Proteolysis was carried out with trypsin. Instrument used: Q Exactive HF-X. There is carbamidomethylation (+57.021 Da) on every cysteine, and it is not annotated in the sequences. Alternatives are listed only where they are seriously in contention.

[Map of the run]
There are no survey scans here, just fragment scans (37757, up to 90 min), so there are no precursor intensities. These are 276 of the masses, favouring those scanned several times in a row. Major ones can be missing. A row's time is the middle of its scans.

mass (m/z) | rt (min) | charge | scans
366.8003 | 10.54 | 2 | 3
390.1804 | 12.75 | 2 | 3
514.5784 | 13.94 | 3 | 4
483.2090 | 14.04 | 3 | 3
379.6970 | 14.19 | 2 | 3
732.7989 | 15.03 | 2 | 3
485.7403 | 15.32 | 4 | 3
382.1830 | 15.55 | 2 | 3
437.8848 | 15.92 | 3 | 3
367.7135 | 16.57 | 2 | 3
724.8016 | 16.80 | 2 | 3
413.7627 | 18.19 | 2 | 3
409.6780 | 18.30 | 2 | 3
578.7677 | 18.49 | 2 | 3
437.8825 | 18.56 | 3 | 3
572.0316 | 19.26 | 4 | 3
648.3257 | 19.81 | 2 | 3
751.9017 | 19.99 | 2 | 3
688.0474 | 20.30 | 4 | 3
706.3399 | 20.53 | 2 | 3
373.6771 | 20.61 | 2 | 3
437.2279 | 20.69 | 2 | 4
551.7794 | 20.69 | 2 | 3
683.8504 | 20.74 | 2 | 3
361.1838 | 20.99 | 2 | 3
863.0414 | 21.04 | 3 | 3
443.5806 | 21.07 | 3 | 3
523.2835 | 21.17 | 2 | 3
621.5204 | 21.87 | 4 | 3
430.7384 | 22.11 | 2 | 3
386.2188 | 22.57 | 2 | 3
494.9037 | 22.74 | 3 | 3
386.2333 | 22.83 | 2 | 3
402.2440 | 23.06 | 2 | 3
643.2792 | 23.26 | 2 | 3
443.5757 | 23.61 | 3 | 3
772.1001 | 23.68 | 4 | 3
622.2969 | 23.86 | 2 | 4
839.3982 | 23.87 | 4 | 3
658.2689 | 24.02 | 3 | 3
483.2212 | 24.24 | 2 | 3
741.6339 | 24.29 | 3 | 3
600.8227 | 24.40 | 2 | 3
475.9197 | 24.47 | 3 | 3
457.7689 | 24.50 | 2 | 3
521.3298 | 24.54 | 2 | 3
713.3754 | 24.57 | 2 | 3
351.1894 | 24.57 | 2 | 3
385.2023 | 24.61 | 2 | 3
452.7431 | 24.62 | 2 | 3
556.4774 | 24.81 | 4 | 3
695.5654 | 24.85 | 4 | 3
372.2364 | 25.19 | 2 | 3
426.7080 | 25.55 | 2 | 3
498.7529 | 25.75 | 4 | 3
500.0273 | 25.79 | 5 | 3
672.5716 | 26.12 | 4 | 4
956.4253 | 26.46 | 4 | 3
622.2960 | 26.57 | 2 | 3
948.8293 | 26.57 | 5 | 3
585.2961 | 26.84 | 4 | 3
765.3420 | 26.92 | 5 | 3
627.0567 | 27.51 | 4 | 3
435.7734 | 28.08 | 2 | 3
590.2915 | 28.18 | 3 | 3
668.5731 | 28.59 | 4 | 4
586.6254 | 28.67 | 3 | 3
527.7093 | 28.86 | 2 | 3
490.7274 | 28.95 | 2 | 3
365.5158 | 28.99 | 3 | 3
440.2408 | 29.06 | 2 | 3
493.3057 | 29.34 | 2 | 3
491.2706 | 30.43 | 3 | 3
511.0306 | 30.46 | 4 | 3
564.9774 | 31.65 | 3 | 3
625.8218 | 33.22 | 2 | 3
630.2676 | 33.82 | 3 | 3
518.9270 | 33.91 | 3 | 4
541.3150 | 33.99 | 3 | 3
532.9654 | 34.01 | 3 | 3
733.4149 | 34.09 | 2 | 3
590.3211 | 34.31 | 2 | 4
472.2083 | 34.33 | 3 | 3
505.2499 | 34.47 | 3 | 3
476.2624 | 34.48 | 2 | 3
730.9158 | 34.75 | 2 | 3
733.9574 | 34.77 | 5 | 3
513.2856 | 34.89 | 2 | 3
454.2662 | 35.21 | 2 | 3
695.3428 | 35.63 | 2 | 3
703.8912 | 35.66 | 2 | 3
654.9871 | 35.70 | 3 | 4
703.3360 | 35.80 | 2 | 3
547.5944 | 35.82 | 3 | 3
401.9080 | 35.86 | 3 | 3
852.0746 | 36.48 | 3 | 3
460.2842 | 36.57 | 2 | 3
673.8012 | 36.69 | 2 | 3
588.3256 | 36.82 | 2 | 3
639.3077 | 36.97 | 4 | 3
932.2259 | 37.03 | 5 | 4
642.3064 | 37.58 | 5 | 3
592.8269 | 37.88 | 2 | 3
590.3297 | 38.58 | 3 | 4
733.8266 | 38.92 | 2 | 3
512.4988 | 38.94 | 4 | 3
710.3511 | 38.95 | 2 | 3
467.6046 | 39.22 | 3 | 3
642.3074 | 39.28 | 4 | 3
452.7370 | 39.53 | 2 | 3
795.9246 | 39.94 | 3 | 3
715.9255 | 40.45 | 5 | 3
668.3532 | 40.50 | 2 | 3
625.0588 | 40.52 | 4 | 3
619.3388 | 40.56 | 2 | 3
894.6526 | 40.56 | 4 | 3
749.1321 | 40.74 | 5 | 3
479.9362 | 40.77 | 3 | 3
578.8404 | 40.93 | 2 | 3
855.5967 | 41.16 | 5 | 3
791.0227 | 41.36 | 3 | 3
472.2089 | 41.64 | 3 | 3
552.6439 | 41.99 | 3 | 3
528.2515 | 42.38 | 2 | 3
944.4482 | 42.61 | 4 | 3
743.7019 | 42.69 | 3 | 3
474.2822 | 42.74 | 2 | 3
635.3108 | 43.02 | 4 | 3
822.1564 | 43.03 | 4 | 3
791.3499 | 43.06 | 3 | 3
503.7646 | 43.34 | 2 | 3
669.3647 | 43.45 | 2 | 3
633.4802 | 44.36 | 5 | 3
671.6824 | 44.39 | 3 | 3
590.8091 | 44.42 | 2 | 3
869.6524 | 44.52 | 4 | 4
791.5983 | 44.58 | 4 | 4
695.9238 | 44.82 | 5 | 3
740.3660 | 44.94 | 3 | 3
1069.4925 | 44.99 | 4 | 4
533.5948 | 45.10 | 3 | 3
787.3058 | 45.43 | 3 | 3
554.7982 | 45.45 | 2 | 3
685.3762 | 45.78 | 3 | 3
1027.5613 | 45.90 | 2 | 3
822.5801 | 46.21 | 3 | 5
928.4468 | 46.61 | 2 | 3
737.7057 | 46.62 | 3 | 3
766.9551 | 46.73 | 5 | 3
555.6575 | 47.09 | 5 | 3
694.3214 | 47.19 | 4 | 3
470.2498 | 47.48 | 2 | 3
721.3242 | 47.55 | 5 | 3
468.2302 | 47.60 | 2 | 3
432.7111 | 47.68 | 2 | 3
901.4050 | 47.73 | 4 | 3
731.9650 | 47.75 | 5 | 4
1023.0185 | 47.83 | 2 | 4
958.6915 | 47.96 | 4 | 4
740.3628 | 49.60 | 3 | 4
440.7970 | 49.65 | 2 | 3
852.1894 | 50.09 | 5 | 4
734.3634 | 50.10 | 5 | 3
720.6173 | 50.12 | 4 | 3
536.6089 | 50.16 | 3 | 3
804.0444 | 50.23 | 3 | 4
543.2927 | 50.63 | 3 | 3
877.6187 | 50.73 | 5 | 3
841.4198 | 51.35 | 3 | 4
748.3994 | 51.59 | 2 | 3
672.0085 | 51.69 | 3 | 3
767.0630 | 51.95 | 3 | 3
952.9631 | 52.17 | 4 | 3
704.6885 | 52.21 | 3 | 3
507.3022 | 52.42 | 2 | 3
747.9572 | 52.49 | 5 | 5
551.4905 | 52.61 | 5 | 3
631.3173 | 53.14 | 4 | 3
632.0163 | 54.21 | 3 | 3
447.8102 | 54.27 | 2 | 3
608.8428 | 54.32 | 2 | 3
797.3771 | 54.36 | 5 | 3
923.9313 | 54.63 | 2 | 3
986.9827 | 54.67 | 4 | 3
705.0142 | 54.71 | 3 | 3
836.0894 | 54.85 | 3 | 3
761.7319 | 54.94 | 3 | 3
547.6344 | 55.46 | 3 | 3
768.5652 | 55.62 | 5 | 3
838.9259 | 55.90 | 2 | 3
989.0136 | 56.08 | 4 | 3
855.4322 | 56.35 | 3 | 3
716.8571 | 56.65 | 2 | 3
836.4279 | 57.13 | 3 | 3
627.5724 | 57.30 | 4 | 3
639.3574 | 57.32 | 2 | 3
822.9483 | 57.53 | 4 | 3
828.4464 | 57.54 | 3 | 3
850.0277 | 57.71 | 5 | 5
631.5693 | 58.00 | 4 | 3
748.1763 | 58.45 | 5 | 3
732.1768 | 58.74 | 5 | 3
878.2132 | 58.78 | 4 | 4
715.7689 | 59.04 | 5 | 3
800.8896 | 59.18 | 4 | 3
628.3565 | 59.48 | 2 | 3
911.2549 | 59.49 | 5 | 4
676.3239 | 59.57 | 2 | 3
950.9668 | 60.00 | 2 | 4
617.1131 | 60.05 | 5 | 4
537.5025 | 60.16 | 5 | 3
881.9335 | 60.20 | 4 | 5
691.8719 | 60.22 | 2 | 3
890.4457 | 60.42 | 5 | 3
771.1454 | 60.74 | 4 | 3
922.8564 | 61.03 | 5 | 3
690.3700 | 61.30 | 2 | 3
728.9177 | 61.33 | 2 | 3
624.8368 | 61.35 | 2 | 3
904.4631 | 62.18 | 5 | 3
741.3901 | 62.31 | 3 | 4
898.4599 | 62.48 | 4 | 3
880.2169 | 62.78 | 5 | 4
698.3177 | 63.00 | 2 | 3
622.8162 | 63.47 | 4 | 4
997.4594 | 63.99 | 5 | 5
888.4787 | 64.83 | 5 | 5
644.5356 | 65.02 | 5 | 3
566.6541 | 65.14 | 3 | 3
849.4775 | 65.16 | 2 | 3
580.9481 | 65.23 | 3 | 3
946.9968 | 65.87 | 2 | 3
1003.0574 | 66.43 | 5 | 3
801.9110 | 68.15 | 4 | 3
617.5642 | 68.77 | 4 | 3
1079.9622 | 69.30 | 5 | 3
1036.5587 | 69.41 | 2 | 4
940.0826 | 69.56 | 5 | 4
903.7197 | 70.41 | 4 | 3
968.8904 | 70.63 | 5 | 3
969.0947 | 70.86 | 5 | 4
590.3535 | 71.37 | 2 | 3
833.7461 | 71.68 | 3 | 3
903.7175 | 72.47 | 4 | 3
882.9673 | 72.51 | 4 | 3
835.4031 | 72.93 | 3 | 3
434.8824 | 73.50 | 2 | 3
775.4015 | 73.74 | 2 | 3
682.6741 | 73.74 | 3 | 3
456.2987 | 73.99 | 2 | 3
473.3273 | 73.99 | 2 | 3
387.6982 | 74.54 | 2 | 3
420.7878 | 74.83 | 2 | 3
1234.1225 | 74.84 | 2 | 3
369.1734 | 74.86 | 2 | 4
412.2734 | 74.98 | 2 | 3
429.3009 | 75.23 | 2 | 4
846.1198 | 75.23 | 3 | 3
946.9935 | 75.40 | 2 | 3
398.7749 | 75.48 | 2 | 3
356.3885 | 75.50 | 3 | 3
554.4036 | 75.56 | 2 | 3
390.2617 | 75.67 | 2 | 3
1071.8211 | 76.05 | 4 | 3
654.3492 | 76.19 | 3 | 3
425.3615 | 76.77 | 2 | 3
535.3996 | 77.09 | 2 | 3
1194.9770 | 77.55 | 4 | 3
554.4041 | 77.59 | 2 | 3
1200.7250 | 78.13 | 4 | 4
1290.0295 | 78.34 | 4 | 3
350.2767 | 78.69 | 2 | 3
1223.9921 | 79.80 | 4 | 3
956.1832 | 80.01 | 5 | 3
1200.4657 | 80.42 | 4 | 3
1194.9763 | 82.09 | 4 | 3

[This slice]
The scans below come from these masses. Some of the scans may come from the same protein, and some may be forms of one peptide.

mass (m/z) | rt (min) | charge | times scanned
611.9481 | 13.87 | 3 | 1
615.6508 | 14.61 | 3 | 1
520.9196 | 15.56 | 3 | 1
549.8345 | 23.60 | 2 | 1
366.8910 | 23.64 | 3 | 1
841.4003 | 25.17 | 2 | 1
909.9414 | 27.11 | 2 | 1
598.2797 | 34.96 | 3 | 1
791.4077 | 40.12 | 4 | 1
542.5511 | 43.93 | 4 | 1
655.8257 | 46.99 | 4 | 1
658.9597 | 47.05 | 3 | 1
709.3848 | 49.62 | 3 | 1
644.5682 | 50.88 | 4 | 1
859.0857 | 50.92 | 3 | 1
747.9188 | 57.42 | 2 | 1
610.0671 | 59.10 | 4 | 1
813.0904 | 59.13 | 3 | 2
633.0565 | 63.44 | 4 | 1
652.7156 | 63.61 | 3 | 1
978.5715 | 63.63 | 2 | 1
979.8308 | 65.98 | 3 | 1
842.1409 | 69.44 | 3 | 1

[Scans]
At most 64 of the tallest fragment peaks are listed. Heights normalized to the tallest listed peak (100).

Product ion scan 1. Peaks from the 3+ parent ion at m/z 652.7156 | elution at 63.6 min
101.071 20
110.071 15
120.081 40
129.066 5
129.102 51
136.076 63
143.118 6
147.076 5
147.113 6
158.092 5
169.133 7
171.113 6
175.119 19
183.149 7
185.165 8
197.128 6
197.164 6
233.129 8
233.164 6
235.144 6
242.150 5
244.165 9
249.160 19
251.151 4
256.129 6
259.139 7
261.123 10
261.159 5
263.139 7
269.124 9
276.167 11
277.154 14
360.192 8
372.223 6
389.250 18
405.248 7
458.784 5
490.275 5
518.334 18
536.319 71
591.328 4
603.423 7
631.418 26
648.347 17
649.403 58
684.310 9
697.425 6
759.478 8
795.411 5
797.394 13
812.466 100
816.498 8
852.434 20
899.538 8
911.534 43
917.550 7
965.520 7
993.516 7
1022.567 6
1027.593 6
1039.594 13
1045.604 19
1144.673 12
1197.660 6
Match: KLYLIQGTQVYIFLTR
Reliability: very high, 99%
Next best: none
Ion assignments: 101.071: immonium Q, 120.081: immonium F, 136.076: immonium Y, 158.092: y1-NH3, 175.119: y1, 233.164: int. IF-CO, 235.144: int. VY-CO, 242.150: int. IQ, 249.160: int. LY-CO, 259.139: y2-NH3, 261.159: int. IF, 263.139: int. VY, 276.167: y2, 277.154: int. LY, 372.223: y3-NH3, 389.250: y3, 405.248: b3, 518.334: b4, 536.319: y4, 603.423: a5, 631.418: b5, 649.403: y5, 759.478: b6, 812.466: y6, 816.498: b7, 899.538: b8-H2O, 911.534: y7, 917.550: b8, 1022.567: y8-NH3, 1027.593: b9-H2O, 1039.594: y8, 1045.604: b9, 1144.673: b10, 1197.660: y10

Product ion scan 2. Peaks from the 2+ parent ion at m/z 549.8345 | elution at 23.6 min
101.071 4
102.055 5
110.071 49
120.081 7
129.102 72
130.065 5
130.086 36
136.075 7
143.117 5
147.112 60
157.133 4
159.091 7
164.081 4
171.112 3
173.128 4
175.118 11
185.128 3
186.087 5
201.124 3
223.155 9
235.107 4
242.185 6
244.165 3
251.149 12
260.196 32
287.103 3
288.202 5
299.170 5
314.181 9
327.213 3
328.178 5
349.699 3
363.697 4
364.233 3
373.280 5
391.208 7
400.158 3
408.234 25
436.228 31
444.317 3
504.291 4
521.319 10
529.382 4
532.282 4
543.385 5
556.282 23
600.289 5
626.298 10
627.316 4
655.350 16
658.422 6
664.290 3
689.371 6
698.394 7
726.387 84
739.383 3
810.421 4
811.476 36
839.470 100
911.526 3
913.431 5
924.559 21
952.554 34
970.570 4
Match: AVRNDVALLK
Reliability: very high, 99%
Next best: none
Ion assignments: 129.102: y1-H2O, 130.086: y1-NH3, 143.117: a2, 147.112: y1, 157.133: int. AL-CO, 171.112: b2, 185.128: int. AL, 242.185: y2-H2O, 260.196: y2, 327.213: b3, 328.178: b6^2, 363.697: b7^2, 373.280: y3, 444.317: y4, 543.385: y5, 556.282: b5, 655.350: b6, 698.394: a7, 726.387: b7, 811.476: a8, 839.470: b8, 911.526: y8-NH3, 924.559: a9, 952.554: b9

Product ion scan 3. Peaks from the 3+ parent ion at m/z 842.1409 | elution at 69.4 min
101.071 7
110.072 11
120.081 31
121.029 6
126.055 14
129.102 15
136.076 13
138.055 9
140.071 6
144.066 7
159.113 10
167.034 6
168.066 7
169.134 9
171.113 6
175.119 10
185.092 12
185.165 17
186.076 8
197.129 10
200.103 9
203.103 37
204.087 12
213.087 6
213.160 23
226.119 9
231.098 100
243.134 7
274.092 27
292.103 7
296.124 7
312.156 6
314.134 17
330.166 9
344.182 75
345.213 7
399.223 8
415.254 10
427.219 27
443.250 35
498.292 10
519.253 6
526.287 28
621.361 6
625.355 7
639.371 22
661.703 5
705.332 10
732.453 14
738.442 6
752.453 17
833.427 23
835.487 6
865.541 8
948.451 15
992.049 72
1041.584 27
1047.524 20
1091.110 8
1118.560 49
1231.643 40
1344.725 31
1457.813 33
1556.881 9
Match: TELVVPSELVLLLAVDKWSQER
Reliability: very high, 99%
Next best: none
Ion assignments: 101.071: immonium Q, 169.134: int. VP-CO, 171.113: int. AV, 175.119: y1, 185.092: int. PS, 185.165: int. LV-CO, 197.129: int. VP, 203.103: a2, 213.087: b2-H2O, 213.160: int. LV, 231.098: b2, 243.134: int. EL, 296.124: int. PSE-H2O, 312.156: int. SEL-H2O, 314.134: int. PSE, 330.166: int. SEL, 344.182: b3, 399.223: int. LAVD, 415.254: a4, 427.219: int. PSEL, 443.250: b4, 519.253: y4, 526.287: int. PSELV, 621.361: b6-H2O, 639.371: b6, 705.332: y5, 833.427: y6, 835.487: y14^2, 948.451: y7, 992.049: y17^2, 1041.584: y18^2, 1047.524: y8, 1091.110: y19^2, 1118.560: y9, 1231.643: y10, 1344.725: y11, 1457.813: y12, 1556.881: y13

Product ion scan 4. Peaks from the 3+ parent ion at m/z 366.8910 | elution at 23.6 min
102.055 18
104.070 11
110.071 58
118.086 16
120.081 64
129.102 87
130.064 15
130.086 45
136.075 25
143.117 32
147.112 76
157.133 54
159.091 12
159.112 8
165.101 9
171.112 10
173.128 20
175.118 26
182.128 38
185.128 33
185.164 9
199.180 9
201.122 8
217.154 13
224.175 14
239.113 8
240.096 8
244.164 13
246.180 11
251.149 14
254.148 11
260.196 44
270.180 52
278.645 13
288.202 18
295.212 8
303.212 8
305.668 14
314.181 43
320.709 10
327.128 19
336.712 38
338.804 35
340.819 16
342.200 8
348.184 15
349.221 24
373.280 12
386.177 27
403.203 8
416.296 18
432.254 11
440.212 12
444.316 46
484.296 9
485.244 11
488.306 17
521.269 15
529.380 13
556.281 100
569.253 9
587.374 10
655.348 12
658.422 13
The same neutral mass as scan 2, in a different charge state and at about the same time. Recurring here: that scan's b2, b5, b6, y1, y2, y3 and y4.
Match: AVRNDVALLK
Reliability: very high, 99%
Next best: none
Ion assignments: 129.102: y1-H2O, 130.086: y1-NH3, 143.117: a2, 147.112: y1, 171.112: b2, 260.196: y2, 278.645: b5^2, 373.280: y3, 386.177: int. RND, 444.316: y4, 485.244: int. VRND, 556.281: b5, 655.348: b6

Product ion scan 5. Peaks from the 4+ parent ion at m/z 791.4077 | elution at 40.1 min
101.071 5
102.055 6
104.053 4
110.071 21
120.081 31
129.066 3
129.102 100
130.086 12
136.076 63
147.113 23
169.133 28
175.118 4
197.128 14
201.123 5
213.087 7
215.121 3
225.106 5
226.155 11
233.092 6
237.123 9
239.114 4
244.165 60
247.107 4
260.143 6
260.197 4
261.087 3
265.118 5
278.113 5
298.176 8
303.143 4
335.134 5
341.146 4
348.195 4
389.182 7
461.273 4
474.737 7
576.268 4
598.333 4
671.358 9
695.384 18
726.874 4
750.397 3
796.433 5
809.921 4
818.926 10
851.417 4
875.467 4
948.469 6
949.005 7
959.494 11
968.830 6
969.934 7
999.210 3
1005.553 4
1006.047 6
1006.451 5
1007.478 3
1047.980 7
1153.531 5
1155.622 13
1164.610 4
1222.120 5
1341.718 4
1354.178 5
Match: KMPVTYDNGFLFIHTDKPVYTPHQSVK
Reliability: very high, 99%
Next best: none
Ion assignments: 101.071: immonium Q, 104.053: immonium M, 110.071: immonium H, 120.081: immonium F, 129.102: y1-H2O, 130.086: y1-NH3, 136.076: immonium Y, 147.113: y1, 169.133: int. PV-CO, 197.128: int. PV, 201.123: int. VT, 226.155: int. KP, 237.123: int. TY-CO, 239.114: int. HT, 247.107: int. TY-H2O, 260.143: b2, 265.118: int. TY, 298.176: int. PVT, 348.195: y6^2, 461.273: y4, 576.268: int. PVTYD, 598.333: y5, 695.384: y6, 750.397: y13^2, 796.433: y7, 809.921: y14-H2O^2, 818.926: y14^2, 875.467: y15^2, 949.005: y16^2, 959.494: y8, 1005.553: y17^2, 1006.047: y17^2 M+1, 1153.531: b10, 1155.622: y10, 1164.610: y20^2, 1222.120: y21^2, 1354.178: y23^2

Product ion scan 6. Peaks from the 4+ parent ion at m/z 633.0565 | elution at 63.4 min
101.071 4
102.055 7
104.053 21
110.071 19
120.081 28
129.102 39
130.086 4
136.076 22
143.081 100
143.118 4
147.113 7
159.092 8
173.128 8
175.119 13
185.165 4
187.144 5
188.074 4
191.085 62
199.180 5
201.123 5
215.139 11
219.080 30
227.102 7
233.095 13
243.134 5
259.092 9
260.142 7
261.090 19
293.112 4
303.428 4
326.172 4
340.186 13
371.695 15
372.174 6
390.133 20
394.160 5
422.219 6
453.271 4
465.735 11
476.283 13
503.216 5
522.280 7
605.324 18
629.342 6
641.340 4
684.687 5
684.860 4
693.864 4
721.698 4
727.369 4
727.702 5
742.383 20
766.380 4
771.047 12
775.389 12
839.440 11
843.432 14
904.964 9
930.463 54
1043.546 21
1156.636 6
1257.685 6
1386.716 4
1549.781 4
Match: SMMEEIMKYETLISTHESTIR
Reliability: very high, 99%
Next best: none
Ion assignments: 102.055: immonium E, 104.053: immonium M, 110.071: immonium H, 136.076: immonium Y, 173.128: int. IS-CO, 175.119: y1, 187.144: int. TL-CO, 191.085: a2, 201.123: int. IS, 215.139: int. TL, 219.080: b2, 233.095: int. ME-CO, 243.134: int. EI, 259.092: int. EE, 260.142: int. MK, 261.090: int. ME, 293.112: int. YE, 371.695: y6^2, 372.174: int. EEI, 390.133: int. MEE, 394.160: int. YET, 422.219: y7^2, 465.735: y8^2, 476.283: y4, 503.216: int. MEEI, 522.280: y9^2, 605.324: y5, 629.342: y11^2, 641.340: y16^3, 684.860: y12-H2O^2, 693.864: y12^2, 727.369: y18^3, 727.702: y18^3 M+1, 742.383: y6, 771.047: y19^3, 775.389: y13^2, 839.440: y14^2, 843.432: y7, 904.964: y15^2, 930.463: y8, 1043.546: y9, 1156.636: y10, 1257.685: y11, 1386.716: y12, 1549.781: y13

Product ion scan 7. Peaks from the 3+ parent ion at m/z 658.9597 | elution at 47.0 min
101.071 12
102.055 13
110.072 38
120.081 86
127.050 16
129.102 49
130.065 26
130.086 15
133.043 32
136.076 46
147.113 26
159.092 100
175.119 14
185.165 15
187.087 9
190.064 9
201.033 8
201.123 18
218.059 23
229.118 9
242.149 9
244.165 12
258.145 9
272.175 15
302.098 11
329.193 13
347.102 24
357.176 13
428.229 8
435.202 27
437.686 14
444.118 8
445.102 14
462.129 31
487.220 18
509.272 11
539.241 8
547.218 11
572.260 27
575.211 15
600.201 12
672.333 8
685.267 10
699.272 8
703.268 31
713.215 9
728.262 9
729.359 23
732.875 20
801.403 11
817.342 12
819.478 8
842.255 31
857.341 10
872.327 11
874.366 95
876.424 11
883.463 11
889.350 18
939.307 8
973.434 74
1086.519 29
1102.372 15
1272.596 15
Match: CGEDLQWLVGNMHCQK
Reliability: very high, 99%
Next best: none
Ion assignments: 101.071: immonium Q, 102.055: immonium E, 110.072: immonium H, 129.102: y1-H2O, 130.086: y1-NH3, 133.043: a1, 147.113: y1, 159.092: immonium W, 190.064: a2, 201.123: int. DL-CO, 218.059: b2, 229.118: int. DL, 242.149: int. LQ, 258.145: y2-NH3, 302.098: int. GED, 347.102: b3, 357.176: int. DLQ, 428.229: int. LQW, 435.202: y3, 437.686: y7^2, 444.118: b4-H2O, 462.129: b4, 487.220: y8^2, 547.218: a5, 572.260: y4, 575.211: b5, 685.267: b6-H2O, 703.268: b6, 817.342: y6, 857.341: y7-NH3, 872.327: b7-NH3, 874.366: y7, 889.350: b7, 973.434: y8, 1086.519: y9, 1272.596: y10

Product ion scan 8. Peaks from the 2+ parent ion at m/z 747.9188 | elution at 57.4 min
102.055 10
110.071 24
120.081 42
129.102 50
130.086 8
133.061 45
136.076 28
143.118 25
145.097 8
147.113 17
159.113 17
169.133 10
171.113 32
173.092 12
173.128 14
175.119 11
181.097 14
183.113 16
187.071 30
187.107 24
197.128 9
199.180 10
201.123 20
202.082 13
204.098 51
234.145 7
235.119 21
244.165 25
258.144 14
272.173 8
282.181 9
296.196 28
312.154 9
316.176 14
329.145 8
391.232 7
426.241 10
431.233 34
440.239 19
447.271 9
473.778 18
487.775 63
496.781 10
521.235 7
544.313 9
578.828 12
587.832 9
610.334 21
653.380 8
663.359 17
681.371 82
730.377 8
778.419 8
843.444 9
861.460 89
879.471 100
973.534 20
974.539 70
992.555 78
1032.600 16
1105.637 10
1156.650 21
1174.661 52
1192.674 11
Match: HPVLYAPTILSVAN
Reliability: very high, 99%
Next best: none
Ion assignments: 110.071: immonium H, 133.061: y1, 136.076: immonium Y, 143.118: int. VA-CO, 159.113: int. SV-CO, 169.133: int. PV-CO, 171.113: int. VA, 173.128: int. LS-CO, 183.113: int. LS-H2O, 187.071: y2-NH3, 187.107: int. SV, 197.128: int. PV, 201.123: int. LS, 204.098: y2, 235.119: b2, 258.144: int. SVA, 316.176: b3-H2O, 431.233: b8-H2O^2, 440.239: b8^2, 447.271: b4, 487.775: b9-H2O^2, 496.781: b9^2, 544.313: b10-H2O^2, 587.832: b11-H2O^2, 610.334: b5, 653.380: a6, 663.359: b6-H2O, 681.371: b6, 778.419: b7, 861.460: b8-H2O, 879.471: b8, 974.539: b9-H2O, 992.555: b9, 1105.637: b10, 1174.661: b11-H2O, 1192.674: b11

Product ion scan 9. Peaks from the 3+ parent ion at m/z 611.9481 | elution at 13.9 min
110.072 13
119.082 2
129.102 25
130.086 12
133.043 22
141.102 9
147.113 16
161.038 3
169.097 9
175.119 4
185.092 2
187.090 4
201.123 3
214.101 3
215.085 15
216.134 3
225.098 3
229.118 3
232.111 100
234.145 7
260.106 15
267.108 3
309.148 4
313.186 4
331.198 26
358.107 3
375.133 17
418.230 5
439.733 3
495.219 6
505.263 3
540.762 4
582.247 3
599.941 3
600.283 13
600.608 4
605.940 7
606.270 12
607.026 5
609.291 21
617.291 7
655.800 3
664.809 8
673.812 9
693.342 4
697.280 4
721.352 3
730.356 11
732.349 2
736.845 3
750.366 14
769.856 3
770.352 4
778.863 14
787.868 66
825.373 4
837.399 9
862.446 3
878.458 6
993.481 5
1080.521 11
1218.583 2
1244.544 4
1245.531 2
Match: CVDLEHSDKGSTSSPSK
Reliability: very high, 99%
Next best: none
Ion assignments: 110.072: immonium H, 129.102: y1-H2O, 130.086: y1-NH3, 133.043: a1, 147.113: y1, 185.092: int. SP, 201.123: int. DL-CO, 216.134: y2-H2O, 225.098: int. HS, 229.118: int. DL, 232.111: a2, 234.145: y2, 260.106: b2, 267.108: int. EH, 313.186: y3-H2O, 331.198: y3, 375.133: b3, 418.230: y4, 439.733: y9^2, 495.219: int. DLEH, 505.263: y5, 540.762: y11^2, 600.283: y12-H2O^2, 605.940: precursor-H2O^3, 606.270: precursor-NH3^3, 609.291: y12^2, 664.809: y13-H2O^2, 673.812: y13^2, 693.342: y7, 721.352: y14-H2O^2, 730.356: y14^2, 732.349: y8-H2O, 750.366: y8, 778.863: y15-H2O^2, 787.868: y15^2, 837.399: y16^2, 878.458: y9, 993.481: y10, 1080.521: y11

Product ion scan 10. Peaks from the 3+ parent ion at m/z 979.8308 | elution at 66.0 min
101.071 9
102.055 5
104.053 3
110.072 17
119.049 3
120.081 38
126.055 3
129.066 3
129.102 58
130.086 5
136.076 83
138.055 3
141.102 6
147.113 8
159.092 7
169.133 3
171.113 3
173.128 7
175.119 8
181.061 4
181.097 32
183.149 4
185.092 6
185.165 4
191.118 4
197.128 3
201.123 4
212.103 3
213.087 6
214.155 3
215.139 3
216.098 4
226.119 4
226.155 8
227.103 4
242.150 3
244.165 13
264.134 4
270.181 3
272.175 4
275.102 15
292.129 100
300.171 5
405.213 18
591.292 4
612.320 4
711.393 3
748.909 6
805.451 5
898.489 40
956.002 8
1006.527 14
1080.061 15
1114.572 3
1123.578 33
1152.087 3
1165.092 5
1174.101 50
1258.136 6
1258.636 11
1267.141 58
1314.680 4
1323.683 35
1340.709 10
Match: YQIWTSFTDWLRPGFQTVVHSVNR
Reliability: very high, 99%
Next best: none
Ion assignments: 101.071: immonium Q, 110.072: immonium H, 120.081: immonium F, 136.076: immonium Y, 159.092: immonium W, 173.128: int. TV-CO, 175.119: y1, 201.123: int. TV, 214.155: int. QI-CO, 242.150: int. QI, 264.134: a2, 272.175: int. IW-CO, 275.102: b2-NH3, 292.129: b2, 300.171: int. IW, 405.213: b3, 591.292: b4, 612.320: y5, 711.393: y6, 748.909: y13^2, 805.451: y14^2, 898.489: y15^2, 956.002: y16^2, 1006.527: y17^2, 1080.061: y18^2, 1114.572: y19-H2O^2, 1123.578: y19^2, 1165.092: y20-H2O^2, 1174.101: y20^2, 1258.136: y21-H2O^2, 1258.636: y21-NH3^2, 1267.141: y21^2, 1314.680: y22-H2O^2, 1323.683: y22^2, 1340.709: y12

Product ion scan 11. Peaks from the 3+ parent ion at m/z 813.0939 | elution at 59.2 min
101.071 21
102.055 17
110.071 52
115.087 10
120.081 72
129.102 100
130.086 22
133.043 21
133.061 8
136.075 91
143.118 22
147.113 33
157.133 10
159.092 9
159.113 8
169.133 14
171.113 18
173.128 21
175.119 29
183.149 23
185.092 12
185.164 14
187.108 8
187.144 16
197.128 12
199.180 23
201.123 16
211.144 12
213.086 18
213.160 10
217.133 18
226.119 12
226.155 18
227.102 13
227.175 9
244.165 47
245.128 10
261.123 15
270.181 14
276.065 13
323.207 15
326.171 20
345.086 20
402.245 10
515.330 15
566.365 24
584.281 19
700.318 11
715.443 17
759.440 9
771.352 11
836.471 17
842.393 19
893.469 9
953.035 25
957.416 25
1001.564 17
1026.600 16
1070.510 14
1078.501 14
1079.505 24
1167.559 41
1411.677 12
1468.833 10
Match: LLQEKFPGIPFPLDAAVECHR
Reliability: very high, 99%
Next best: none
Ion assignments: 101.071: immonium Q, 102.055: immonium E, 110.071: immonium H, 120.081: immonium F, 133.043: immonium C(cam), 175.119: y1, 199.180: a2, 227.175: b2, 326.171: int. PLD, 584.281: y10^2, 700.318: y5, 759.440: b6, 771.352: y6, 842.393: y7, 957.416: y8, 1026.600: b9, 1070.510: y9, 1167.559: y10, 1411.677: y12

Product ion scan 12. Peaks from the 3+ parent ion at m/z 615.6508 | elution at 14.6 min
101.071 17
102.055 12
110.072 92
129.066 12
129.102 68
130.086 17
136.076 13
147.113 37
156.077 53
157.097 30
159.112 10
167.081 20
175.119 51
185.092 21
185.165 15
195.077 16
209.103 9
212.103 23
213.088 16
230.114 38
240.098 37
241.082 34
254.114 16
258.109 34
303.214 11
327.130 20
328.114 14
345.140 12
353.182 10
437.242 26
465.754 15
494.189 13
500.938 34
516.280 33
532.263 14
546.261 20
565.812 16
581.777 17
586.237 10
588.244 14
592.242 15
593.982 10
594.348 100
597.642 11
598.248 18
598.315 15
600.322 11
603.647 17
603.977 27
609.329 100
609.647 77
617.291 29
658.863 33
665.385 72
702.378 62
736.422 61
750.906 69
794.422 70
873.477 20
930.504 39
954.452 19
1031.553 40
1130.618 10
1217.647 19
Match: QESPSVSVTGHAAPGHKR
Reliability: very high, 99%
Next best: none
Ion assignments: 101.071: a1, 102.055: immonium E, 110.072: immonium H, 157.097: int. SP-CO, 167.081: int. SP-H2O, 175.119: y1, 185.092: int. SP, 209.103: int. HA, 230.114: a2, 240.098: b2-H2O, 241.082: b2-NH3, 258.109: b2, 303.214: y2, 327.130: b3-H2O, 328.114: b3-NH3, 345.140: b3, 437.242: y8^2, 465.754: y9^2, 500.938: y15^3, 516.280: y10^2, 546.261: b11-H2O^2, 565.812: y11^2, 581.777: b12-H2O^2, 594.348: y5, 600.322: y12-H2O^2, 609.329: y12^2, 609.647: precursor-H2O^3, 617.291: b13-H2O^2, 658.863: y13^2, 665.385: y6, 702.378: y14^2, 736.422: y7, 750.906: y15^2, 794.422: y16^2, 873.477: y8, 930.504: y9, 954.452: b10-H2O, 1031.553: y10, 1130.618: y11, 1217.647: y12

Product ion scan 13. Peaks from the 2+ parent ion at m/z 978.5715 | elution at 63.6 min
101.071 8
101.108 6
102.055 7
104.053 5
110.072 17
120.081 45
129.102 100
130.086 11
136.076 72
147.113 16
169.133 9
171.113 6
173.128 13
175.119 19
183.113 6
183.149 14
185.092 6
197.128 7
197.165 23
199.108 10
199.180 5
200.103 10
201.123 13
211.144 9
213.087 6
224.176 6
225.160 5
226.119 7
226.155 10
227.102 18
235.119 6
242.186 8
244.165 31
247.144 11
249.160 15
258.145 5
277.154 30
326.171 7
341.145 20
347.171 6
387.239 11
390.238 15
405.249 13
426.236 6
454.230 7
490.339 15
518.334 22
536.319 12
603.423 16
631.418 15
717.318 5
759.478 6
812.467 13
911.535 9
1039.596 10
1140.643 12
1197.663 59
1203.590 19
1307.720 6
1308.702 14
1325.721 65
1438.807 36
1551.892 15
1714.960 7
Same neutral mass as scan 1, in a different charge state and at about the same time. Shared peaks include that scan's b5, b6, y1, y4, y6, y7, y8 and y10.
Match: KLYLIQGTQVYIFLTR
Reliability: very high, 99%
Next best: none
Ion assignments: 101.071: immonium Q, 101.108: a1, 120.081: immonium F, 136.076: immonium Y, 175.119: y1, 224.176: b2-H2O, 225.160: b2-NH3, 242.186: b2, 249.160: int. LY-CO, 277.154: int. LY, 387.239: b3-H2O, 390.238: int. LYL, 405.249: b3, 490.339: a4, 518.334: b4, 536.319: y4, 603.423: a5, 631.418: b5, 759.478: b6, 812.467: y6, 911.535: y7, 1039.596: y8, 1140.643: y9, 1197.663: y10, 1308.702: y11-NH3, 1325.721: y11, 1438.807: y12, 1551.892: y13, 1714.960: y14

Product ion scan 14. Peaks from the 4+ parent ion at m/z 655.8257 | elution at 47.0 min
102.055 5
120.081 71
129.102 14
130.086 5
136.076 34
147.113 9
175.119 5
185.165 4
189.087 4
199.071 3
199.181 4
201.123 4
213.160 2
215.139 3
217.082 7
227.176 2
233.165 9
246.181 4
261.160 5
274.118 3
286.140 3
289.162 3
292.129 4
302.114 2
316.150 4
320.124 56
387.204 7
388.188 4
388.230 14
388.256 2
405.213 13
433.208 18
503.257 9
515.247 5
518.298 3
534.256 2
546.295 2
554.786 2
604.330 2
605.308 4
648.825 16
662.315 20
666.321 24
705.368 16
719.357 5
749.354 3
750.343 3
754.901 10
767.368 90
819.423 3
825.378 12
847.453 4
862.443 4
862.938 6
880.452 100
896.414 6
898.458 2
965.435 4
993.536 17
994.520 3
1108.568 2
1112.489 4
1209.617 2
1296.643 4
Match: KDAEAFYASEVLSTNFKDSEAAVK
Reliability: very high, 99%
Next best: none
Ion assignments: 102.055: immonium E, 120.081: immonium F, 129.102: y1-H2O, 130.086: y1-NH3, 136.076: immonium Y, 147.113: y1, 246.181: y2, 316.150: int. SEV, 388.256: y4, 515.247: b5, 554.786: y10^2, 604.330: y6, 605.308: y11^2, 648.825: y12^2, 662.315: b6, 705.368: y13^2, 719.357: y7, 754.901: y14^2, 819.423: y15^2, 825.378: b7, 847.453: y8, 862.938: y16^2, 896.414: b8, 898.458: y17^2, 965.435: b9-H2O, 994.520: y9, 1108.568: y10, 1112.489: b10, 1209.617: y11, 1296.643: y12

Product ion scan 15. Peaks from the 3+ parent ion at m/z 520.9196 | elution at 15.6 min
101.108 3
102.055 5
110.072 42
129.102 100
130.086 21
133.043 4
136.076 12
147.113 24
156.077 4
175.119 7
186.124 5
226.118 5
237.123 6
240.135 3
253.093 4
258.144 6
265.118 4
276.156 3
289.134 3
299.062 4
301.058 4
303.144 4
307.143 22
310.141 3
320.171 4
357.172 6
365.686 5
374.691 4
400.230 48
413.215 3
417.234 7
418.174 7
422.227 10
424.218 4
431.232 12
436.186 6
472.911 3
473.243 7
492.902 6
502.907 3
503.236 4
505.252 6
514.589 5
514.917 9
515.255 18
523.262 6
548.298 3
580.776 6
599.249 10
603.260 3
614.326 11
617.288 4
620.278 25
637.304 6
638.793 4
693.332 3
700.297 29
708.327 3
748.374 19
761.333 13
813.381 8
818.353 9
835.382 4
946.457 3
Match: YRGQDKITYECK
Reliability: very high, 99%
Next best: none
Ion assignments: 101.108: immonium K, 102.055: immonium E, 129.102: y1-H2O, 130.086: y1-NH3, 133.043: immonium C(cam), 136.076: immonium Y, 147.113: y1, 237.123: int. TY-CO, 265.118: int. TY, 289.134: y2-H2O, 303.144: b2-NH3, 307.143: y2, 320.171: b2, 365.686: b6-H2O^2, 374.691: b6^2, 418.174: y3-H2O, 422.227: b7-H2O^2, 431.232: b7^2, 436.186: y3, 473.243: b8-NH3^2, 505.252: b4, 514.917: precursor-H2O^3, 599.249: y4, 620.278: b5, 700.297: y5, 748.374: b6, 813.381: y6

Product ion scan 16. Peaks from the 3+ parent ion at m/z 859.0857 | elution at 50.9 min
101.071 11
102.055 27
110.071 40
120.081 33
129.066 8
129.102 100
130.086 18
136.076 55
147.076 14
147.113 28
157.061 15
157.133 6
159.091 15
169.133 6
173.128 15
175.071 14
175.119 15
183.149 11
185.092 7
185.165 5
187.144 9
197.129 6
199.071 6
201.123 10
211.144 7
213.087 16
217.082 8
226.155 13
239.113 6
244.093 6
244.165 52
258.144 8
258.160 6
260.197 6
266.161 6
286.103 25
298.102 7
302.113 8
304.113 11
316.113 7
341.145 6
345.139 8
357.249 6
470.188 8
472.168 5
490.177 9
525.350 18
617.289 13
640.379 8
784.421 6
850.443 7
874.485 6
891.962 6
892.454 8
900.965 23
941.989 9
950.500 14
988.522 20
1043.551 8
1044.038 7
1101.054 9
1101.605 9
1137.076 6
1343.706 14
Match: SSEADWVTDQLNQINYADHKLK
Reliability: very high, 99%
Next best: none
Ion assignments: 101.071: immonium Q, 102.055: immonium E, 110.071: immonium H, 129.102: y1-H2O, 130.086: y1-NH3, 136.076: immonium Y, 147.076: a2, 147.113: y1, 157.061: b2-H2O, 159.091: immonium W, 173.128: int. VT-CO, 175.071: b2, 199.071: int. SE-H2O, 201.123: int. VT, 217.082: int. SE, 244.093: int. DQ, 260.197: y2, 266.161: int. HK, 286.103: b3-H2O, 298.102: int. EAD-H2O, 302.113: int. DW, 304.113: b3, 316.113: int. EAD, 345.139: int. TDQ, 472.168: b5-H2O, 490.177: b5, 525.350: y4, 640.379: y5, 784.421: y13-NH3^2, 850.443: y14^2, 874.485: y7, 891.962: y15-H2O^2, 892.454: y15-NH3^2, 900.965: y15^2, 941.989: y16-NH3^2, 950.500: y16^2, 988.522: y8, 1101.054: y18^2, 1101.605: y9, 1343.706: y11

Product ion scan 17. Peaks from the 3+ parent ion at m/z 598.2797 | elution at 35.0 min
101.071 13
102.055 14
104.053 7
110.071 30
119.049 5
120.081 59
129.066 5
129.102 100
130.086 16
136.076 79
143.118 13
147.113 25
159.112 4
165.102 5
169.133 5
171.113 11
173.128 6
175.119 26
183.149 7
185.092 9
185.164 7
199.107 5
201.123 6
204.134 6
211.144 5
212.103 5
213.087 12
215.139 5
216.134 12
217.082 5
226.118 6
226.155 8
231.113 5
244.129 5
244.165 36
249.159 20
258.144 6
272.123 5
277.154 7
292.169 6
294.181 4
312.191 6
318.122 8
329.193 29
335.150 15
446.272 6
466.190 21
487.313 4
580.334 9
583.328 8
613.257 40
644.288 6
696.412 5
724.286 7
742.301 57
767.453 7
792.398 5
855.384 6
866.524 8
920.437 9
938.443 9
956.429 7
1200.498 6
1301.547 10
Match: IYSKTEDTIEFMCR
Reliability: very high, 99%
Next best: none
Ion assignments: 102.055: immonium E, 104.053: immonium M, 120.081: immonium F, 136.076: immonium Y, 175.119: y1, 215.139: int. TI, 216.134: int. SK, 217.082: int. DT, 249.159: a2, 277.154: b2, 318.122: y2-NH3, 335.150: y2, 466.190: y3, 613.257: y4, 724.286: y5-H2O, 742.301: y5, 855.384: y6, 920.437: b8-H2O, 938.443: b8, 956.429: y7, 1200.498: y9, 1301.547: y10

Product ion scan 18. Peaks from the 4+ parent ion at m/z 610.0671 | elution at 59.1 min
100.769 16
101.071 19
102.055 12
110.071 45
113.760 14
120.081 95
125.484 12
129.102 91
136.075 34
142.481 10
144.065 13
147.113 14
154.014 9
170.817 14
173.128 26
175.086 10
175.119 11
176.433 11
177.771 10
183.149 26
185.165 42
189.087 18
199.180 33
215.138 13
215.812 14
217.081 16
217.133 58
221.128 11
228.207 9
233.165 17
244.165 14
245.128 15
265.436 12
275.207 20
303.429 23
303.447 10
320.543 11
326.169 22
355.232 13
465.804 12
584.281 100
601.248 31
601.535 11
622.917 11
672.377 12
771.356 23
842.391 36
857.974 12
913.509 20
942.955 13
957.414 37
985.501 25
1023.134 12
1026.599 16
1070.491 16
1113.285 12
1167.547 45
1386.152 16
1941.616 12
The same neutral mass as scan 11, in a different charge state and at about the same time. Recurring here: that scan's b9, y1, y6, y7, y8, y9, y10 and y10^2.
Match: LLQEKFPGIPFPLDAAVECHR
Reliability: high, 90%
Next best: none
Ion assignments: 101.071: immonium Q, 102.055: immonium E, 110.071: immonium H, 120.081: immonium F, 175.119: y1, 199.180: a2, 326.169: int. PLD, 355.232: b3, 584.281: y10^2, 601.248: y4, 771.356: y6, 842.391: y7, 913.509: b8, 957.414: y8, 1026.599: b9, 1070.491: y9, 1167.547: y10

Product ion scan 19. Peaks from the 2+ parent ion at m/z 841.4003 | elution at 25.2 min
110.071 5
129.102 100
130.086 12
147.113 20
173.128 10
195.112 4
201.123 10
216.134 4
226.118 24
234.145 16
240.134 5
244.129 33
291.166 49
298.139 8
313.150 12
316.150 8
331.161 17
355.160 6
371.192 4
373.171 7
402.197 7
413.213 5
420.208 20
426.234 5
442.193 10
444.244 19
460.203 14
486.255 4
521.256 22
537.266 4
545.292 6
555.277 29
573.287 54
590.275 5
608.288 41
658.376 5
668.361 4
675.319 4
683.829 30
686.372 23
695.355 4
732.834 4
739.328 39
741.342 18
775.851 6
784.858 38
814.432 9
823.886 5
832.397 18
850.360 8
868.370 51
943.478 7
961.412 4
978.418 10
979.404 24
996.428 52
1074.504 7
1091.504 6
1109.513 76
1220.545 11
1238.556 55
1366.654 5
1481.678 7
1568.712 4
Match: ISDKELQEMSTEGSK
Reliability: very high, 99%
Next best: none
Ion assignments: 129.102: y1-H2O, 130.086: y1-NH3, 147.113: y1, 173.128: a2, 201.123: b2, 216.134: y2-H2O, 234.145: y2, 244.129: int. DK, 291.166: y3, 298.139: b3-H2O, 313.150: int. SDK-H2O, 316.150: b3, 331.161: int. SDK, 355.160: int. DKE-H2O, 371.192: int. ELQ, 373.171: int. DKE, 402.197: y4-H2O, 420.208: y4, 426.234: b4-H2O, 444.244: b4, 460.203: int. SDKE, 486.255: int. DKEL, 521.256: y5, 545.292: a5, 555.277: b5-H2O, 573.287: b5, 590.275: y6-H2O, 608.288: y6, 658.376: a6, 668.361: b6-H2O, 675.319: y12-NH3^2, 683.829: y12^2, 686.372: b6, 732.834: y13-NH3^2, 739.328: y7, 741.342: y13^2, 775.851: y14-H2O^2, 784.858: y14^2, 814.432: b7, 832.397: precursor-H2O^2, 850.360: y8-H2O, 868.370: y8, 943.478: b8, 978.418: y9-H2O, 979.404: y9-NH3, 996.428: y9, 1074.504: b9, 1091.504: y10-H2O, 1109.513: y10, 1220.545: y11-H2O, 1238.556: y11, 1366.654: y12, 1481.678: y13, 1568.712: y14

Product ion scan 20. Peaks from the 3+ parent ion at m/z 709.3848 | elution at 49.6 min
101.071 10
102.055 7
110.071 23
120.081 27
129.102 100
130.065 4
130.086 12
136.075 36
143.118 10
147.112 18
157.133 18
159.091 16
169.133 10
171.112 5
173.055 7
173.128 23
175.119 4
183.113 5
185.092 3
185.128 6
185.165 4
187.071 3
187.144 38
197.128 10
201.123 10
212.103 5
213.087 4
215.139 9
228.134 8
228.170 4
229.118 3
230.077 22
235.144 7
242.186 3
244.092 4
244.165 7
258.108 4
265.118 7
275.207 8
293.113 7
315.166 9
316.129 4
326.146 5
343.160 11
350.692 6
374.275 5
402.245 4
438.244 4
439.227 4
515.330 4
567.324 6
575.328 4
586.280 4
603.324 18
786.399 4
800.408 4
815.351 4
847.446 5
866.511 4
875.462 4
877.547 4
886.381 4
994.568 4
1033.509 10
Match: FREAVPFEGVQDLHIQIK
Reliability: high, 90%
Next best: none
Ion assignments: 101.071: immonium Q, 102.055: immonium E, 110.071: immonium H, 120.081: immonium F, 129.102: y1-H2O, 130.086: y1-NH3, 147.112: y1, 242.186: y2-H2O, 343.160: int. VQD, 350.692: b6^2, 567.324: y10-NH3^2, 575.328: a5, 603.324: b5, 847.446: b7, 866.511: y7, 994.568: y8, 1033.509: b9

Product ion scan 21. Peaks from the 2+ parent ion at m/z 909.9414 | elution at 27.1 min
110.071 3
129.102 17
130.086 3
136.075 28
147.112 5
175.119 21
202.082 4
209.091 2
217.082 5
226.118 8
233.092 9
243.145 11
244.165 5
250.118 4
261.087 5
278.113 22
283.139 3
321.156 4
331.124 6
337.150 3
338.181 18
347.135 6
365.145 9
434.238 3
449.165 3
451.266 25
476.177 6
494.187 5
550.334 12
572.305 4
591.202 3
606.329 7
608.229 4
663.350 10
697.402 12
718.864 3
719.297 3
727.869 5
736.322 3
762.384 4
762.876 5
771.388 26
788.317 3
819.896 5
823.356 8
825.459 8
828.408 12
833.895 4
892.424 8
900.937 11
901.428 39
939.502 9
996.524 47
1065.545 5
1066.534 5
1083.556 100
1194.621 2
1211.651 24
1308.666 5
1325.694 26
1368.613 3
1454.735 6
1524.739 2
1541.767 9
Match: YNSENKSGNQFVLYR
Reliability: very high, 99%
Next best: none
Ion assignments: 136.075: immonium Y, 175.119: y1, 202.082: int. NS, 217.082: int. SE, 243.145: int. NK, 250.118: a2, 261.087: b2-NH3, 278.113: b2, 321.156: y2-NH3, 331.124: int. NSE, 337.150: a3, 338.181: y2, 347.135: b3-H2O, 365.145: b3, 434.238: y3-NH3, 451.266: y3, 476.177: b4-H2O, 494.187: b4, 550.334: y4, 591.202: b5-NH3, 606.329: y10^2, 608.229: b5, 663.350: y11^2, 697.402: y5, 718.864: y12-H2O^2, 719.297: b6-NH3, 727.869: y12^2, 736.322: b6, 762.384: y13-H2O^2, 762.876: y13-NH3^2, 771.388: y13^2, 819.896: y14-NH3^2, 823.356: b7, 825.459: y6, 828.408: y14^2, 900.937: precursor-H2O^2, 901.428: precursor-NH3^2, 939.502: y7, 996.524: y8, 1065.545: y9-H2O, 1066.534: y9-NH3, 1083.556: y9, 1194.621: y10-NH3, 1211.651: y10, 1308.666: y11-NH3, 1325.694: y11, 1368.613: b12, 1454.735: y12, 1524.739: y13-NH3, 1541.767: y13

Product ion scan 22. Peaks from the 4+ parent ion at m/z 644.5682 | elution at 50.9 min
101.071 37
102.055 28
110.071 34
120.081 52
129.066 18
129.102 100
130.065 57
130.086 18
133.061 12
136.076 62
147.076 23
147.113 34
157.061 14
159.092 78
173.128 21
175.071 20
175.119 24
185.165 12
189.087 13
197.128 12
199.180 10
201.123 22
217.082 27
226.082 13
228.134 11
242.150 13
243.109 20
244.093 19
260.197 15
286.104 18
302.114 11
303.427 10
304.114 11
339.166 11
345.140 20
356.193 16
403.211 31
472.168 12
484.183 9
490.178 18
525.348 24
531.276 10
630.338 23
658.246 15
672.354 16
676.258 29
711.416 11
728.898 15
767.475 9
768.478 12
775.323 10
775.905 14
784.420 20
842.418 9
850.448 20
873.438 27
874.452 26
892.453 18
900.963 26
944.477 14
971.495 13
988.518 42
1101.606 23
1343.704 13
Same neutral mass as scan 16, at another charge and at about the same time. Shared peaks include scan 16's y1, y2, y4, y8, y9, y11, y14^2 and y15^2.
Match: SSEADWVTDQLNQINYADHKLK
Reliability: very high, 99%
Next best: none
Ion assignments: 101.071: immonium Q, 102.055: immonium E, 110.071: immonium H, 129.102: y1-H2O, 130.086: y1-NH3, 136.076: immonium Y, 147.076: a2, 147.113: y1, 157.061: b2-H2O, 159.092: immonium W, 173.128: int. VT-CO, 175.071: b2, 189.087: int. SE-CO, 201.123: int. VT, 217.082: int. SE, 228.134: int. LN, 242.150: int. QL, 243.109: int. NQ, 244.093: int. DQ, 260.197: y2, 286.104: b3-H2O, 302.114: int. DW, 304.114: b3, 345.140: int. TDQ, 356.193: int. QLN, 472.168: b5-H2O, 490.178: b5, 525.348: y4, 658.246: b6-H2O, 672.354: y11^2, 676.258: b6, 711.416: y6, 728.898: y12^2, 775.323: b7, 784.420: y13-NH3^2, 850.448: y14^2, 892.453: y15-NH3^2, 900.963: y15^2, 971.495: y8-NH3, 988.518: y8, 1101.606: y9, 1343.704: y11
Probable co-eluting peptide: SCHTGLGWSAGWNIPMR, 3+, precursor 643.96. Ions: 175.119: y1, 403.211: y3, 630.338: y5, 873.438: y7, 944.477: y8

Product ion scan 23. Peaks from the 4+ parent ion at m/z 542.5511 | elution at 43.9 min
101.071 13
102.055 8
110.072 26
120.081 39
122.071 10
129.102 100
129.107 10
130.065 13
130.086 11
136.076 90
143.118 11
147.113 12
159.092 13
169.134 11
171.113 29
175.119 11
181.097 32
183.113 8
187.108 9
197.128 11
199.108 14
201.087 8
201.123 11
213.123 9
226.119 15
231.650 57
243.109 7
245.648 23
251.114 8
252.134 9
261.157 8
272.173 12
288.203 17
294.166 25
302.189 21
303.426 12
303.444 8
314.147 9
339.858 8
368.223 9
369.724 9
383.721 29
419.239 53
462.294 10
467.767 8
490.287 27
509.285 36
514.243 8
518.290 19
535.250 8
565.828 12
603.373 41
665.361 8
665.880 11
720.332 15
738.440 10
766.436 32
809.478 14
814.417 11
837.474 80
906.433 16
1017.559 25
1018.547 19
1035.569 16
Match: RHPVLYAPTILSVAN[Ammonia-loss]QYNK
Reliability: very low, 20%
Next best: RHPVLYAPTILSVANQ[Ammonia-loss]YNK, very low, 10%; RHPVLYAPTILSVANQYN[Ammonia-loss]K, very low, 5%; something else, moderate, 65%
These differ only in where the modification sits.
Ion assignments for the leading candidate: 101.071: immonium Q, 110.072: immonium H, 129.102: y1-H2O, 130.086: y1-NH3, 136.076: immonium Y, 143.118: int. VA-CO, 147.113: y1, 169.134: int. PV-CO, 171.113: int. VA, 181.097: int. PT-H2O, 183.113: int. LS-H2O, 187.108: b3-H2O^2, 197.128: int. PV, 199.108: int. PT, 201.123: int. LS, 245.648: b4^2, 261.157: y2, 294.166: b2, 302.189: b5^2, 383.721: b6^2, 419.239: b7^2, 462.294: a4, 467.767: b8^2, 490.287: b4, 509.285: b9-H2O^2, 518.290: b9^2, 535.250: y4-NH3, 565.828: b10-H2O^2, 603.373: b5, 665.880: b12-H2O^2, 720.332: y6, 738.440: a6, 766.436: b6, 809.478: a7, 837.474: b7, 906.433: y8, 1017.559: b9-H2O, 1018.547: b9-NH3, 1035.569: b9

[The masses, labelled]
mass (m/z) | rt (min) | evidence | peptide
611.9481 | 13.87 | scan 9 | CVDLEHSDKGSTSSPSK
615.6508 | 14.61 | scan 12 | QESPSVSVTGHAAPGHKR
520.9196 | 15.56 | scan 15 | YRGQDKITYECK
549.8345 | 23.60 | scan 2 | AVRNDVALLK
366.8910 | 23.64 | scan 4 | AVRNDVALLK
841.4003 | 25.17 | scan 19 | ISDKELQEMSTEGSK
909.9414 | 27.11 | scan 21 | YNSENKSGNQFVLYR
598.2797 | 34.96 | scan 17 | IYSKTEDTIEFMCR
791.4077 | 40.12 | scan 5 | KMPVTYDNGFLFIHTDKPVYTPHQSVK
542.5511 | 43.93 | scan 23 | RHPVLYAPTILSVAN[Ammonia-loss]QYNK (only a guess)
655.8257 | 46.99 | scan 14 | KDAEAFYASEVLSTNFKDSEAAVK
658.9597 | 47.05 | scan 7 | CGEDLQWLVGNMHCQK
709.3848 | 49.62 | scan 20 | FREAVPFEGVQDLHIQIK
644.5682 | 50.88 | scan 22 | SSEADWVTDQLNQINYADHKLK
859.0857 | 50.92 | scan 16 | SSEADWVTDQLNQINYADHKLK
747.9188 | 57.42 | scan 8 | HPVLYAPTILSVAN
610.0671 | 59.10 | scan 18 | LLQEKFPGIPFPLDAAVECHR
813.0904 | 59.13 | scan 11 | LLQEKFPGIPFPLDAAVECHR
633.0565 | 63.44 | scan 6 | SMMEEIMKYETLISTHESTIR
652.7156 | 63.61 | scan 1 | KLYLIQGTQVYIFLTR
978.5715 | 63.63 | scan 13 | KLYLIQGTQVYIFLTR
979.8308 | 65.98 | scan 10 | YQIWTSFTDWLRPGFQTVVHSVNR
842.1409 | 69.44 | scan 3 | TELVVPSELVLLLAVDKWSQER